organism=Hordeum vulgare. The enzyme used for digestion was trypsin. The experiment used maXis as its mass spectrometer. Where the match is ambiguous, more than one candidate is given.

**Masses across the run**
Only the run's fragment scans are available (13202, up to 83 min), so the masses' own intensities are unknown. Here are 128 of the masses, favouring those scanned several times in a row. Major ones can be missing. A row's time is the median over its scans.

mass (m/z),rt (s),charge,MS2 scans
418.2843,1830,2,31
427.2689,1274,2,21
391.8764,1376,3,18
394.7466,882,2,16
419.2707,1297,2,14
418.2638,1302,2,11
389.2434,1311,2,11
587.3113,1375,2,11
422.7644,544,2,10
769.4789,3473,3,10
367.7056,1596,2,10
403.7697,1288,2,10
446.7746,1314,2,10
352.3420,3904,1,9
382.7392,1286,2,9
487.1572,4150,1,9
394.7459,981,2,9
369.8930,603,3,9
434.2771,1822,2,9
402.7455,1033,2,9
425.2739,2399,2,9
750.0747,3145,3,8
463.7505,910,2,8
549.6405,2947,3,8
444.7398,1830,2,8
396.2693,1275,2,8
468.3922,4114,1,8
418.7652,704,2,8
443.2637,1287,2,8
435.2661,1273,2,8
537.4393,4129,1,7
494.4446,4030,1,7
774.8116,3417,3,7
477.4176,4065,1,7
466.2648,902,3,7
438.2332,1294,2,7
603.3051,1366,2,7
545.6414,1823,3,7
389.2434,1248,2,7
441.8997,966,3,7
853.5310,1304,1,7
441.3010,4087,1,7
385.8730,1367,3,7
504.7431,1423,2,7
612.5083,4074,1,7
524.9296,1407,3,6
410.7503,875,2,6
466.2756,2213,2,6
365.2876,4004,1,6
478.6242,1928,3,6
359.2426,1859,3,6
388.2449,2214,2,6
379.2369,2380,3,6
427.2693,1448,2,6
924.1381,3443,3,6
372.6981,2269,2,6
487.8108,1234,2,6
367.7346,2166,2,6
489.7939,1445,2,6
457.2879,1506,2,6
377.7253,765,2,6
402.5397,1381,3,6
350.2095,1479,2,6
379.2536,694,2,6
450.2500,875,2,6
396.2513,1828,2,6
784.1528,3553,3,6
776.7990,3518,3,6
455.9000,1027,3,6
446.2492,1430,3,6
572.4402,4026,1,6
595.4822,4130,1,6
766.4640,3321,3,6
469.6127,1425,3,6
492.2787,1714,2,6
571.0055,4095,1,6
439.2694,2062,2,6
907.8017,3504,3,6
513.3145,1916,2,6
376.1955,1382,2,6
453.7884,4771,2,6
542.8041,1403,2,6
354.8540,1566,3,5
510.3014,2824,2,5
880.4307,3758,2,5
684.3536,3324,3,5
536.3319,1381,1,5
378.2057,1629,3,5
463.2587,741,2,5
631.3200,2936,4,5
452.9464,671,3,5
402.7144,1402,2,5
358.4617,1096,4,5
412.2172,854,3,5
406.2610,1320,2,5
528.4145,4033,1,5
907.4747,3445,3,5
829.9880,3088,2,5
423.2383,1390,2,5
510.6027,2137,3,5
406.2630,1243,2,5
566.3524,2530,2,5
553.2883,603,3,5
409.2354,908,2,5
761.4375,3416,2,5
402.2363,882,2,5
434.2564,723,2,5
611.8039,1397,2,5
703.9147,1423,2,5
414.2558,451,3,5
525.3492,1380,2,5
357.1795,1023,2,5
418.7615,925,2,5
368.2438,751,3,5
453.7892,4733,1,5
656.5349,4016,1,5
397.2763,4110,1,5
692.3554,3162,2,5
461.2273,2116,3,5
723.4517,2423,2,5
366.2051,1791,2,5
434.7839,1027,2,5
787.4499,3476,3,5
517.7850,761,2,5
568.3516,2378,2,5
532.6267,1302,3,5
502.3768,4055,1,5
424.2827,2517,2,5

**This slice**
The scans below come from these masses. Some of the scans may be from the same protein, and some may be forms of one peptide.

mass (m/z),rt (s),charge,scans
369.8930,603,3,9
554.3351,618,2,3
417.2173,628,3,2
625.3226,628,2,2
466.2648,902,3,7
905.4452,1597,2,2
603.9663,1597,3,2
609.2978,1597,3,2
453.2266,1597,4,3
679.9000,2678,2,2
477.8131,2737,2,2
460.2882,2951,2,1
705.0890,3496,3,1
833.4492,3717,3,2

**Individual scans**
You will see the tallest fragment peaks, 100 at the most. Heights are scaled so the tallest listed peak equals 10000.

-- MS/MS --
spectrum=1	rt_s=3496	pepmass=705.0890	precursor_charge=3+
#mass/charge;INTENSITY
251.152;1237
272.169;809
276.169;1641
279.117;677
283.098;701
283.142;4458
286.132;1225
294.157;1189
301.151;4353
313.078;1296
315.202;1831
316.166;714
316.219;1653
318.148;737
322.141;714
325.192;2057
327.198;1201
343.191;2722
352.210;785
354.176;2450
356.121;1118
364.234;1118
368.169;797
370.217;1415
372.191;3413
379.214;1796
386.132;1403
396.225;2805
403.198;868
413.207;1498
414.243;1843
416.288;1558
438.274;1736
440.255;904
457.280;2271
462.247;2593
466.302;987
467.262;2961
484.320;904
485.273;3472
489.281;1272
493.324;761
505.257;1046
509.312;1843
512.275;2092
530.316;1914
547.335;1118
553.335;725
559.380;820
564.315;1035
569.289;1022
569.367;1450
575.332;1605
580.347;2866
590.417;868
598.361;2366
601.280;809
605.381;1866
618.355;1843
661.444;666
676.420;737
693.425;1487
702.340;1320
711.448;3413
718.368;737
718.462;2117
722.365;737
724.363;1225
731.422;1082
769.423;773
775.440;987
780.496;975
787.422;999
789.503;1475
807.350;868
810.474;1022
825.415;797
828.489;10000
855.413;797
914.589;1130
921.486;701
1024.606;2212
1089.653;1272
Marked peaks: 283.142 b4-H2O, 301.151 b4, 325.192 internal QPV, 354.176 b5-H2O, 364.234 internal LIH, 372.191 b5, 379.214 internal IHQ, 413.207 internal PLSD, 416.288 y4, 457.280 a6, 462.247 internal HQPV, 467.262 b6-H2O, 485.273 b6, 512.275 internal PLSDV, 580.347 b7-H2O, 598.361 b7, 618.355 y6, 693.425 b8-H2O, 711.448 b8, 731.422 y7, 810.474 y8-H2O, 828.489 y8, 1024.606 y10, 1089.653 b11
Best hit: AASAALLLIHQPVPLSDVLGK (very strong)

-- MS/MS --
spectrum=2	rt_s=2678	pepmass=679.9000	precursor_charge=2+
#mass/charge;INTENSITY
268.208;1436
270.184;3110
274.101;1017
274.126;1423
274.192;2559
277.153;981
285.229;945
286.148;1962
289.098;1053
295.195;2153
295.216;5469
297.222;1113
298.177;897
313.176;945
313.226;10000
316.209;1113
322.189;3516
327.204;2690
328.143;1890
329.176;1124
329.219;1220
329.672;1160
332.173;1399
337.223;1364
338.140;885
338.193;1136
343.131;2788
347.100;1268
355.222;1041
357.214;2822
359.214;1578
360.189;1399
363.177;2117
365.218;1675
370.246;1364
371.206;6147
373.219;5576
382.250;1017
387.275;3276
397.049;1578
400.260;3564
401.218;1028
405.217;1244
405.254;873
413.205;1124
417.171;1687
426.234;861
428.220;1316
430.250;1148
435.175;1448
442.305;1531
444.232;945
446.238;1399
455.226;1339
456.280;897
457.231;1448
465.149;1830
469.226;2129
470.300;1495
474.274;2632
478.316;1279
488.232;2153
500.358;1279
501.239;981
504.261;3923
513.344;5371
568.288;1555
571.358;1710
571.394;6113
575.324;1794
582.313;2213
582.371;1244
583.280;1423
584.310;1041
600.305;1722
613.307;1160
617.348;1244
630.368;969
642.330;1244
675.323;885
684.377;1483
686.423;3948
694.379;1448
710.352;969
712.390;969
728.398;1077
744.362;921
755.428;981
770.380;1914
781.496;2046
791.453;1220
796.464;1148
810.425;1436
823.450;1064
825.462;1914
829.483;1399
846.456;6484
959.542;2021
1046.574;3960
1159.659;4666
Marked peaks: 274.192 y2, 285.229 a3, 295.216 b3-H2O, 313.226 b3, 329.219 internal KIS, 370.246 y3-NH3, 382.250 b4-H2O, 387.275 y3, 400.260 b4, 442.305 internal KISL, 500.358 y4, 513.344 b5, 571.394 y5, 686.423 y6, 846.456 y7, 959.542 y8, 1046.574 y9, 1159.659 y10
Best hit: AKISLC[Carbamidomethyl]DALIVR (very strong)

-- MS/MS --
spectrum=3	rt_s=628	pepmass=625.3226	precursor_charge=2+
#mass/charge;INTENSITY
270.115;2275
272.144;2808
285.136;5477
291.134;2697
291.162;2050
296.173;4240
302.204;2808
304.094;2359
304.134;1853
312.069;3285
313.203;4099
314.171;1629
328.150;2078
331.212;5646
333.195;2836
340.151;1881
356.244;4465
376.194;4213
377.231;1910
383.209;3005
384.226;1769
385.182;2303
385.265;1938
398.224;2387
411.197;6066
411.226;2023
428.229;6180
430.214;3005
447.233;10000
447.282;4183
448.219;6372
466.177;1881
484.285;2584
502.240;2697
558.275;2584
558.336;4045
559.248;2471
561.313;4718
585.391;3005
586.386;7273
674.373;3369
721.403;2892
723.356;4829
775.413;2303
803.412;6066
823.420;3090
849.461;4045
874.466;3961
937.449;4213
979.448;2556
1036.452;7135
Marked peaks: 272.144 y3-NH3, 296.173 b3-NH3, 313.203 b3, 376.194 y4, 411.197 b4-NH3, 428.229 b4, 430.214 y5-NH3, 447.233 y5, 558.275 y6-H2O, 559.248 y6-NH3, 674.373 b6, 723.356 y7, 775.413 a7, 803.412 b7, 874.466 b8, 937.449 y9
Best hit: VGRDVFEASGGR (very strong)

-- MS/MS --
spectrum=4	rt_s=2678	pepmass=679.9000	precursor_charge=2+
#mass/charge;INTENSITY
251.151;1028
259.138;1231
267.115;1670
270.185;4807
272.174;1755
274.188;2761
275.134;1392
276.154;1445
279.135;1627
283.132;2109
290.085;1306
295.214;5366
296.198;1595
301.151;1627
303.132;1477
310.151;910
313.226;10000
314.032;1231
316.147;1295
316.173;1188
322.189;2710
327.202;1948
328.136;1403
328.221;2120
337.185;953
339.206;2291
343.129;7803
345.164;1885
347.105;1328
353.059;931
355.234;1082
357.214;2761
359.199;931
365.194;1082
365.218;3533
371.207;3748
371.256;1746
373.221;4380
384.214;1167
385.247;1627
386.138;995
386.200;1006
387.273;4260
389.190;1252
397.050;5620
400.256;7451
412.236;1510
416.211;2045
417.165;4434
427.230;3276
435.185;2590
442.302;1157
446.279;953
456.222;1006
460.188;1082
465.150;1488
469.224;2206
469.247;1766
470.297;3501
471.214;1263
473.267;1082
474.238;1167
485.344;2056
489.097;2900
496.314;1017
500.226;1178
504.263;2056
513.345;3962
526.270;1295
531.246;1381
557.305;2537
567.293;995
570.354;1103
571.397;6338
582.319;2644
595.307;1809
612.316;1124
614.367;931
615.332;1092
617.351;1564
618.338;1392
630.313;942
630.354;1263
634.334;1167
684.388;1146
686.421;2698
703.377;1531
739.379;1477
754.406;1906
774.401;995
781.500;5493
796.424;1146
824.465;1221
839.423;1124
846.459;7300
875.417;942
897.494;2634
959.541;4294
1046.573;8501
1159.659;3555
The same precursor as scan 2 and at about the same time. Shared peaks include that scan's y2, y3, y5, y6, y7, y8, y9 and y10.
Marked peaks: 274.188 y2, 295.214 b3-H2O, 296.198 b3-NH3, 313.226 b3, 337.185 b6++, 347.105 internal C[Carbamidomethyl]DA, 387.273 y3, 400.256 b4, 442.302 internal KISL, 460.188 internal LC[Carbamidomethyl]DA, 474.238 internal ISLC[Carbamidomethyl], 496.314 b5-NH3, 513.345 b5, 571.397 y5, 686.421 y6, 846.459 y7, 959.541 y8, 1046.573 y9, 1159.659 y10
Best hit: AKISLC[Carbamidomethyl]DALIVR (very strong)

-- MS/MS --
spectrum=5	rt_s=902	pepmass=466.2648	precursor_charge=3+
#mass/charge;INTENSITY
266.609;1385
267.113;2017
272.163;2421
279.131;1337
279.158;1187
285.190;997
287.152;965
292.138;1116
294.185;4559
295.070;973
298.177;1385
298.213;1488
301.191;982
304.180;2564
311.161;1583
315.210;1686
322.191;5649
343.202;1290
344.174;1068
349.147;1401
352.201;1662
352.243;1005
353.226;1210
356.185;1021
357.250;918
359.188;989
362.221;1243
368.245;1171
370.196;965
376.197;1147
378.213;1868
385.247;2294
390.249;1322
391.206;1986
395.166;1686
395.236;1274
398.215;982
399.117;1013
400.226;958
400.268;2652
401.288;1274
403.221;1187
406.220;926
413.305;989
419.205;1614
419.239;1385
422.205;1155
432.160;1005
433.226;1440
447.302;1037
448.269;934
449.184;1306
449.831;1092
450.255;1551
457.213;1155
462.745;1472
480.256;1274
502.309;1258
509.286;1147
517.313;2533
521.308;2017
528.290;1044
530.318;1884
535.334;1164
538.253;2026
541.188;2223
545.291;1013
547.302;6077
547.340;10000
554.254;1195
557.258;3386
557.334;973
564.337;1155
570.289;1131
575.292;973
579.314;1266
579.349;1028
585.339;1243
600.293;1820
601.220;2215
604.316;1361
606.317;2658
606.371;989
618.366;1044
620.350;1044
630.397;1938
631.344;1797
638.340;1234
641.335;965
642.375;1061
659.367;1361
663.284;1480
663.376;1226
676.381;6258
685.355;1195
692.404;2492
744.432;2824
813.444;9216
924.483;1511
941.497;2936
Marked peaks: 272.163 internal SAL, 298.213 internal ALI, 343.202 b4, 352.201 b7-H2O++, 385.247 internal SALI, 398.215 y6-H2O++, 400.268 y3, 433.226 internal EFR, 462.745 y7-NH3++, 530.318 y4-NH3, 547.340 y4, 659.367 y5-NH3, 663.376 y11++, 676.381 y5, 813.444 y6, 924.483 y7-NH3, 941.497 y7
Best hit: ASALIQHEFRPK (very strong)

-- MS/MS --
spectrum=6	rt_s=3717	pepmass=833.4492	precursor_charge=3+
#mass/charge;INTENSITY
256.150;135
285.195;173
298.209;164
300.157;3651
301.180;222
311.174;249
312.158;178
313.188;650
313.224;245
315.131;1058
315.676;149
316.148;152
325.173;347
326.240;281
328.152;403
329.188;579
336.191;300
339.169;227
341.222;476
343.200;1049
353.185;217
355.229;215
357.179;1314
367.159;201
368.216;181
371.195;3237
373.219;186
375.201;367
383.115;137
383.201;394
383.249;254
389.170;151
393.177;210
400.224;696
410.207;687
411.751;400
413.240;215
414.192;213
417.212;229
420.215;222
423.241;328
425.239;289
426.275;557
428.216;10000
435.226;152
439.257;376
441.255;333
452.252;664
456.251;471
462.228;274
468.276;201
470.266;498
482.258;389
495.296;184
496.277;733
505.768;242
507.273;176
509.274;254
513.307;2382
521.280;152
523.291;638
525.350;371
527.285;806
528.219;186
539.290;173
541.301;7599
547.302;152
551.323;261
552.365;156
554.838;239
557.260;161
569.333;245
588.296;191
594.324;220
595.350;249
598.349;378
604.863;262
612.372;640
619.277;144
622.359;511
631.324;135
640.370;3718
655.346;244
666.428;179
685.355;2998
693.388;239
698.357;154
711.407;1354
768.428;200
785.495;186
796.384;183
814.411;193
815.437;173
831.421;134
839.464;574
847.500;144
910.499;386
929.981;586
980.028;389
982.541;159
Marked peaks: 300.157 b3, 341.222 internal AGIV, 343.200 a4, 353.185 b4-H2O, 357.179 internal LDAG, 371.195 b4, 400.224 a5, 410.207 b5-H2O, 420.215 y4, 428.216 b5, 452.252 internal KEPP, 456.251 internal TKEP, 513.307 a6, 523.291 b6-H2O, 541.301 b6, 612.372 a7, 622.359 b7-H2O, 640.370 b7, 685.355 y7, 711.407 b8, 796.384 y8-H2O, 839.464 b9, 910.499 b10, 929.981 y18++
Best hit: ALDAGIVAQAALDVFTKEPPAADSK (strong)

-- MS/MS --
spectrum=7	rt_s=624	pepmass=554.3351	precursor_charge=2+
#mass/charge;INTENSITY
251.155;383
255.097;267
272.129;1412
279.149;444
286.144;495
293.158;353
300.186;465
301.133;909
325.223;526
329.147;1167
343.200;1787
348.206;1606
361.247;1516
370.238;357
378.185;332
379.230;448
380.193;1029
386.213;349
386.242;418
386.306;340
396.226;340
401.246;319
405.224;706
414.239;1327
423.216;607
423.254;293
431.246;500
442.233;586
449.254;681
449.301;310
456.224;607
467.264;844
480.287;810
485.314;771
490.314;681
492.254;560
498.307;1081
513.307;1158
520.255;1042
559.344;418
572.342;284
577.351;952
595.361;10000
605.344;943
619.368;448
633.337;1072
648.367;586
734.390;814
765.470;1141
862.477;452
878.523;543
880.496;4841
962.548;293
Marked peaks: 251.155 internal HL, 286.144 internal DGI, 343.200 b3, 348.206 internal IPH, 361.247 y3, 414.239 internal KDGI, 449.254 internal PHLT, 485.314 a5, 498.307 y4, 513.307 b5, 577.351 y5-H2O, 595.361 y5, 765.470 y7, 862.477 y8-H2O, 880.496 y8
Best hit: VKDGIPHLTK (very strong)

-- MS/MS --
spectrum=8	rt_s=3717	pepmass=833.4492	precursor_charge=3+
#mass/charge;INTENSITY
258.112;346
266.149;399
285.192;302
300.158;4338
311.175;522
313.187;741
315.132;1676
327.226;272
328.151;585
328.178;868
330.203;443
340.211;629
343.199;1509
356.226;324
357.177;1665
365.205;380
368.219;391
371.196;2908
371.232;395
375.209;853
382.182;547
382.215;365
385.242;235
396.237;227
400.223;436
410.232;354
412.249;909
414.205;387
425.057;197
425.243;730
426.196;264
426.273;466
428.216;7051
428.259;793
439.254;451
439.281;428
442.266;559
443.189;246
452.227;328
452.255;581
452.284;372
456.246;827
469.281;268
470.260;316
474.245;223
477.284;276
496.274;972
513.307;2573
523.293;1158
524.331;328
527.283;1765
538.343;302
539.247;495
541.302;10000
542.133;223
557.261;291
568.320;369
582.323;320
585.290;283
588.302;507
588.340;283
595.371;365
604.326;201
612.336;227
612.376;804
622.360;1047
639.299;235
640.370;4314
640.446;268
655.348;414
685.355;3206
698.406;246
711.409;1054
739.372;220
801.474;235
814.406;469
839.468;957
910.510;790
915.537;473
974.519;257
Same precursor as scan 6 and at about the same time. Recurring here: that scan's b4, b5, b6, b7, b8, b9, b10 and y7.
Marked peaks: 258.112 internal AAD, 300.158 b3, 343.199 a4, 357.177 internal LDAG, 371.196 b4, 400.223 a5, 428.216 b5, 452.255 internal KEPP, 456.246 internal TKEP, 513.307 a6, 523.293 b6-H2O, 539.247 internal PPAADS, 541.302 b6, 588.302 y6, 612.376 a7, 622.360 b7-H2O, 640.370 b7, 685.355 y7, 711.409 b8, 814.406 y8, 839.468 b9, 910.510 b10
Best hit: ALDAGIVAQAALDVFTKEPPAADSK (strong)

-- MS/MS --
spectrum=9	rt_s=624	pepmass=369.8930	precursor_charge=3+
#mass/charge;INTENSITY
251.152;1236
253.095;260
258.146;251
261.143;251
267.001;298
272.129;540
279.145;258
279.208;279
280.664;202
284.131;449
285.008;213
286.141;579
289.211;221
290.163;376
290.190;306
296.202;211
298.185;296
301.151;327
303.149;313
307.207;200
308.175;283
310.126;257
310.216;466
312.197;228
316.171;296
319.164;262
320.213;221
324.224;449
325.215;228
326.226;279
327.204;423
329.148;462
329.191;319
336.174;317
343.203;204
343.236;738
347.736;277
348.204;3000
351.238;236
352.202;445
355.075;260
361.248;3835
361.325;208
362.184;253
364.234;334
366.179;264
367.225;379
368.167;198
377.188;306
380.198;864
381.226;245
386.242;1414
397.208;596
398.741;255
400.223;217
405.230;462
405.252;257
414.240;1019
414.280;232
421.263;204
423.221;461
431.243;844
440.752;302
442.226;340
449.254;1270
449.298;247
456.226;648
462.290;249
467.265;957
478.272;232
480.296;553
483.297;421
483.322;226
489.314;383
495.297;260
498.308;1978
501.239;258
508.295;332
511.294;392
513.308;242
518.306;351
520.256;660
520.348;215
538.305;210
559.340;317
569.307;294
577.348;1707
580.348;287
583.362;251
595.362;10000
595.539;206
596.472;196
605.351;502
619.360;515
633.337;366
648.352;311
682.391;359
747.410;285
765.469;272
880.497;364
The same neutral mass as scan 7, in a different charge state and at about the same time. The peaks in common include scan 7's b3, b5, y3, y4, y5, y7 and y8.
Marked peaks: 286.141 internal DGI, 298.185 y5++, 301.151 internal KDG, 343.203 b3, 343.236 y3-H2O, 348.204 internal IPH, 352.202 internal HLT, 361.248 y3, 400.223 b4, 405.230 internal GIPH, 414.240 internal KDGI, 440.752 y8++, 449.254 internal PHLT, 480.296 y4-H2O, 495.297 b5-H2O, 498.308 y4, 513.308 b5, 577.348 y5-H2O, 595.362 y5, 765.469 y7, 880.497 y8
Best hit: VKDGIPHLTK (very strong)

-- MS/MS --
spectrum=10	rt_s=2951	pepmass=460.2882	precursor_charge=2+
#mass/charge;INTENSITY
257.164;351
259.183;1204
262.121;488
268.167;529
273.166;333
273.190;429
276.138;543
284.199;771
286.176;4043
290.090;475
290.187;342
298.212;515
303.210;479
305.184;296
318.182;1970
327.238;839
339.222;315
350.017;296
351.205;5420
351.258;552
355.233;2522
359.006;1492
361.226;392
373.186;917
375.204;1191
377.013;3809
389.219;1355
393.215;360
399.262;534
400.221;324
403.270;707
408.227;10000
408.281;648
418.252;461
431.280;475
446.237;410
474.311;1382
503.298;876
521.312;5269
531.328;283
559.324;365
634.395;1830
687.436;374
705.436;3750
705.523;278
Marked peaks: 262.121 internal GFG, 268.167 b3-H2O, 284.199 internal ILG, 286.176 b3, 298.212 internal LAI, 318.182 internal LGF, 351.205 y3, 375.204 internal LGFG, 399.262 b4, 408.227 y4, 521.312 y5, 634.395 y6, 705.436 y7
Best hit: TLAILGFGK (very strong)

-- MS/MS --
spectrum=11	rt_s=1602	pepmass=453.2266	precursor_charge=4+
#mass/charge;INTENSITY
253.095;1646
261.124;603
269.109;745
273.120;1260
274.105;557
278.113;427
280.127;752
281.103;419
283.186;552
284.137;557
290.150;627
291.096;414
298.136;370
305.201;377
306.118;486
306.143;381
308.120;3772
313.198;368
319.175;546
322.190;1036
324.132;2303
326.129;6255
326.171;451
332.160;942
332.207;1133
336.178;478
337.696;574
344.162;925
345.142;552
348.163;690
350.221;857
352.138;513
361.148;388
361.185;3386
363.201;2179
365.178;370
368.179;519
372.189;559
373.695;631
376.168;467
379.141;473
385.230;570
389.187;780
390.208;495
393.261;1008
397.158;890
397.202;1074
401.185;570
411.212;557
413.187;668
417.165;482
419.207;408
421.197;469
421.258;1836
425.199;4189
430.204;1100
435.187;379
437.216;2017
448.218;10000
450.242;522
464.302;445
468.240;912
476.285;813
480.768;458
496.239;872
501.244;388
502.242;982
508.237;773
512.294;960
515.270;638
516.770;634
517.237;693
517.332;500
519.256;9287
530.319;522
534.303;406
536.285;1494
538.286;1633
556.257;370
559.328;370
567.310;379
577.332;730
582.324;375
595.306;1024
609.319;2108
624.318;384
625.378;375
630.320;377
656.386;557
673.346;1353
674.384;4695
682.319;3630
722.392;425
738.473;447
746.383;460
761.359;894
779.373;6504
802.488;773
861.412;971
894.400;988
Marked peaks: 273.120 y2-NH3, 274.105 internal SAD, 290.150 y2, 322.190 internal IAH, 324.132 internal AHD, 326.129 internal GMH, 344.162 y3-NH3, 345.142 internal ASAD, 350.221 internal HVI, 361.185 y3, 368.179 internal MHV, 421.258 internal HVIA, 425.199 internal GMHV, 430.204 y4-H2O, 437.216 internal IAHD, 448.218 y4, 468.240 a5, 496.239 b5, 501.244 y5-H2O, 519.256 y5, 567.310 a6, 595.306 b6, 682.319 y6, 761.359 y7-H2O, 779.373 y7, 894.400 y8
Best hit: GLGMHVIAHDPYASADR (very strong)

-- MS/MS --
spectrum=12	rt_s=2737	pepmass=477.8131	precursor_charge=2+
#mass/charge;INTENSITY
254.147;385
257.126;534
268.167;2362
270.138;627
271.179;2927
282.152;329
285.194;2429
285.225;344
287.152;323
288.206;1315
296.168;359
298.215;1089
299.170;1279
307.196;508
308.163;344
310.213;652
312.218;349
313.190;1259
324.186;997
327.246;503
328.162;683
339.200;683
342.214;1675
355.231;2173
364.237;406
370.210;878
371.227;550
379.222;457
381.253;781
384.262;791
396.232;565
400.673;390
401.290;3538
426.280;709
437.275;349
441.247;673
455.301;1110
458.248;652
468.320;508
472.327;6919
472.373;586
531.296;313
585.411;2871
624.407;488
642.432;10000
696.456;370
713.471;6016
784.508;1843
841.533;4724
Marked peaks: 257.126 internal GAAG, 271.179 y2-NH3, 285.194 a4, 288.206 y2, 298.215 internal LAL, 313.190 b4, 342.214 a5, 370.210 b5, 384.262 y3-NH3, 401.290 y3, 455.301 y4-NH3, 472.327 y4, 585.411 y5, 642.432 y6, 713.471 y7, 784.508 y8, 841.533 y9
Best hit: LGAAGLALLR (very strong)

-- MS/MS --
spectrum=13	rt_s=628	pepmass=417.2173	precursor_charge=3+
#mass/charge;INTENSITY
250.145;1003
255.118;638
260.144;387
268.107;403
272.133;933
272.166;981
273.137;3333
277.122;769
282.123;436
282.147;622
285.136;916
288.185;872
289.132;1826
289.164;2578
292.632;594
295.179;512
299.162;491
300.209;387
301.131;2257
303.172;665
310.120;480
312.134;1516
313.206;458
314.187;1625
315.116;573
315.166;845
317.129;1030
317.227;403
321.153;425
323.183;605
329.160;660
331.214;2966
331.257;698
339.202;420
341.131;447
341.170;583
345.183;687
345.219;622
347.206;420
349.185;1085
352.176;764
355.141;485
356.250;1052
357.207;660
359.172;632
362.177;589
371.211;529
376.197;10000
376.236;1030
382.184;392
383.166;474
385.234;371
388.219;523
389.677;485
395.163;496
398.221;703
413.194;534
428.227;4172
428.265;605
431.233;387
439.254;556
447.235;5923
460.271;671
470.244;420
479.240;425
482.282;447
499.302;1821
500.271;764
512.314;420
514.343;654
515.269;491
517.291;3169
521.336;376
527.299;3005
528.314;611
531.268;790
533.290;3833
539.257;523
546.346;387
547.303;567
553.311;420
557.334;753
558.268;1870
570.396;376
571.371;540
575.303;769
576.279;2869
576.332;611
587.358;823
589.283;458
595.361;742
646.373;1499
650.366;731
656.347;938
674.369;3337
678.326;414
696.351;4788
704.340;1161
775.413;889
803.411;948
The same neutral mass as scan 3, in a different charge state and at about the same time. The peaks in common include that scan's b4, b6, b7, y4 and y5.
Marked peaks: 289.164 y3, 329.160 internal GRD, 359.172 y4-NH3, 362.177 y7++, 376.197 y4, 428.227 b4, 447.235 y5, 499.302 a5, 527.299 b5, 558.268 y6-H2O, 576.279 y6, 646.373 a6, 674.369 b6, 775.413 a7, 803.411 b7
Best hit: VGRDVFEASGGR (very strong)

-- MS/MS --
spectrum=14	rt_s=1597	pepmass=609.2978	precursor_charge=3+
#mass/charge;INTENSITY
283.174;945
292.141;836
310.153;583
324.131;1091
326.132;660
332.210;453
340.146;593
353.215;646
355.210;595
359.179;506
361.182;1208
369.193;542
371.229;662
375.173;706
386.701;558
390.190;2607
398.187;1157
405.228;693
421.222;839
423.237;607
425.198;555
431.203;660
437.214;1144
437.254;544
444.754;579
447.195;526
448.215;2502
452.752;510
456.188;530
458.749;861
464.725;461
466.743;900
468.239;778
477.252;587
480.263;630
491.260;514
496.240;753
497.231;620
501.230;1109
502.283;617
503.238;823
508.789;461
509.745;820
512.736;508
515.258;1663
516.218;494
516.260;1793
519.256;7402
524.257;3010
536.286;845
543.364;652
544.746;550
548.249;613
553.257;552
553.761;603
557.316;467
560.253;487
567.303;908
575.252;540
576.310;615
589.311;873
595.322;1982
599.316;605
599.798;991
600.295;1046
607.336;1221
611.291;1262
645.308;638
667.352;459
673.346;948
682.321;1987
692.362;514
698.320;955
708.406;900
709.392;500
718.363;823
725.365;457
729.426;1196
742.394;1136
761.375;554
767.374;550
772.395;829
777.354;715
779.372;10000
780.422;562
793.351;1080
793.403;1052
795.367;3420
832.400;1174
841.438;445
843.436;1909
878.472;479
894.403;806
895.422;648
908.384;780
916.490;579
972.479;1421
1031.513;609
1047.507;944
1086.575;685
Relative to scan 11, this peptide measures about 15.99 Da heavier. Shared peaks include that scan's y3, y4, y5, y6, y7 and y8. Moved by the same mass: scan 11's b6 to 611.291.
Marked peaks: 324.131 internal AHD, 361.182 y3, 375.173 b4, 390.190 y7++, 437.214 internal IAHD, 448.215 y4, 466.743 b9++, 515.258 b10-H2O++, 519.256 y5, 524.257 b10++, 611.291 b6, 645.308 b12-H2O++, 682.321 y6, 779.372 y7, 894.403 y8, 1047.507 b10
Best hit: GLGM[Oxidation]HVIAHDPYASADR (very strong)

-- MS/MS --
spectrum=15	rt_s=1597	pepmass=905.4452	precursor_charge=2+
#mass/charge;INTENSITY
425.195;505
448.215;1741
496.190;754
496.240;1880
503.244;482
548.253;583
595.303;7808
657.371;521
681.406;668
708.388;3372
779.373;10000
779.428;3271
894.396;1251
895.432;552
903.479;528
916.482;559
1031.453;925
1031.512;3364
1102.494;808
The same neutral mass as scan 11, in a different charge state and at about the same time. Recurring here: scan 11's b5, b6, y4, y7 and y8.
Marked peaks: 425.195 internal GMHV, 448.215 y4, 496.240 b5, 595.303 b6, 708.388 b7, 779.373 y7, 779.428 b8, 894.396 y8, 916.482 b9, 1031.453 y9, 1031.512 b10, 1102.494 y10
Best hit: GLGMHVIAHDPYASADR (strong)

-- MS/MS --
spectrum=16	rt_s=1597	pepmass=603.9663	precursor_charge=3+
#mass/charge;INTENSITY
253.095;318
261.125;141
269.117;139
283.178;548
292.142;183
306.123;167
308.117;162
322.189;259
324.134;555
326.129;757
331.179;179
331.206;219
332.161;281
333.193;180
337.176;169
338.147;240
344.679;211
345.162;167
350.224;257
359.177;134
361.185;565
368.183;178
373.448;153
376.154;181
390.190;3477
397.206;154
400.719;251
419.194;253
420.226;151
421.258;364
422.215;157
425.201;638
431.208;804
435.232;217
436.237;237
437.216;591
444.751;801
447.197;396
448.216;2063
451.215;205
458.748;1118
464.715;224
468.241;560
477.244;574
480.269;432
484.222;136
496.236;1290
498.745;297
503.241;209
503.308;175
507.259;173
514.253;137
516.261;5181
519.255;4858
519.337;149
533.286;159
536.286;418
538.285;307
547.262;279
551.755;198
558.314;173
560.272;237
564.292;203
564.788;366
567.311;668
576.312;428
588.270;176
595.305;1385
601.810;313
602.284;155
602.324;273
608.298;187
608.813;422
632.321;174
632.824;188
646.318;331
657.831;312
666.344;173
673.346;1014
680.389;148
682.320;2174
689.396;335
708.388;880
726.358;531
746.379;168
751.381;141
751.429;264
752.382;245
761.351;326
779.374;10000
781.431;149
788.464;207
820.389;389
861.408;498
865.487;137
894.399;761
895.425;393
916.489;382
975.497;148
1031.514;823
Same neutral mass as scan 11, in a different charge state and at about the same time. The peaks in common include scan 11's b5, b6, y3, y4, y5, y6, y7 and y8.
Marked peaks: 253.095 internal HD, 261.125 internal PY, 322.189 internal IAH, 324.134 internal AHD, 326.129 internal GMH, 331.179 a4, 332.161 internal PYA, 350.224 internal HVI, 359.177 b4, 361.185 y3, 376.154 internal DPY, 390.190 y7++, 419.194 internal PYAS, 421.258 internal HVIA, 425.201 internal GMHV, 437.216 internal IAHD, 448.216 y4, 458.748 b9++, 468.241 a5, 496.236 b5, 507.259 b10-H2O++, 516.261 b10++, 519.255 y5, 547.262 y15+++, 551.755 y10++, 564.788 b11++, 567.311 a6, 595.305 b6, 608.298 y11++, 646.318 b12++, 657.831 y12++, 682.320 y6, 708.388 b7, 726.358 y13++, 779.374 y7, 820.389 y15++, 894.399 y8, 916.489 b9, 1031.514 b10
Best hit: GLGMHVIAHDPYASADR (very strong)

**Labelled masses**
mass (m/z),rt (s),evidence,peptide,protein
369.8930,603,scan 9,VKDGIPHLTK,D-3-phosphoglycerate dehydrogenase (F2D807)
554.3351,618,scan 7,VKDGIPHLTK,D-3-phosphoglycerate dehydrogenase (F2D807)
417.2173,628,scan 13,VGRDVFEASGGR,D-3-phosphoglycerate dehydrogenase (F2D807)
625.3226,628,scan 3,VGRDVFEASGGR,D-3-phosphoglycerate dehydrogenase (F2D807)
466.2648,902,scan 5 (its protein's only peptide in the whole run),ASALIQHEFRPK,Uncharacterized protein (A0A8I6YCM3) (rests on one peptide)
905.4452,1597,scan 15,GLGMHVIAHDPYASADR,D-3-phosphoglycerate dehydrogenase (F2D807)
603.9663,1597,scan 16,GLGMHVIAHDPYASADR,D-3-phosphoglycerate dehydrogenase (F2D807)
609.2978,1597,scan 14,GLGM[Oxidation]HVIAHDPYASADR,D-3-phosphoglycerate dehydrogenase (F2D807)
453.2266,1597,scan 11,GLGMHVIAHDPYASADR,D-3-phosphoglycerate dehydrogenase (F2D807)
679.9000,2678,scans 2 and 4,AKISLC[Carbamidomethyl]DALIVR,D-3-phosphoglycerate dehydrogenase (F2D807)
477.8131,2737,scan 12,LGAAGLALLR,D-3-phosphoglycerate dehydrogenase (F2D807)
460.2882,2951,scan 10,TLAILGFGK,D-3-phosphoglycerate dehydrogenase (F2D807)
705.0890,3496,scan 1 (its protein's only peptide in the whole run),AASAALLLIHQPVPLSDVLGK,Translin (A0A8I6X1V3) (rests on one peptide)
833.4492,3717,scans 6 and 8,ALDAGIVAQAALDVFTKEPPAADSK,D-3-phosphoglycerate dehydrogenase (F2D807)

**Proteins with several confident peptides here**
- Scans 2, 3, 4, 6, 7, 8, 9, 10, 11, 12, 13, 14, 15 and 16: 7 peptides of D-3-phosphoglycerate dehydrogenase (LOC123428120, F2D807). These scans cover residues 84-93, 111-122, 127-138, 216-224, 235-251, 317-341 and 522-531 of its 617 residues.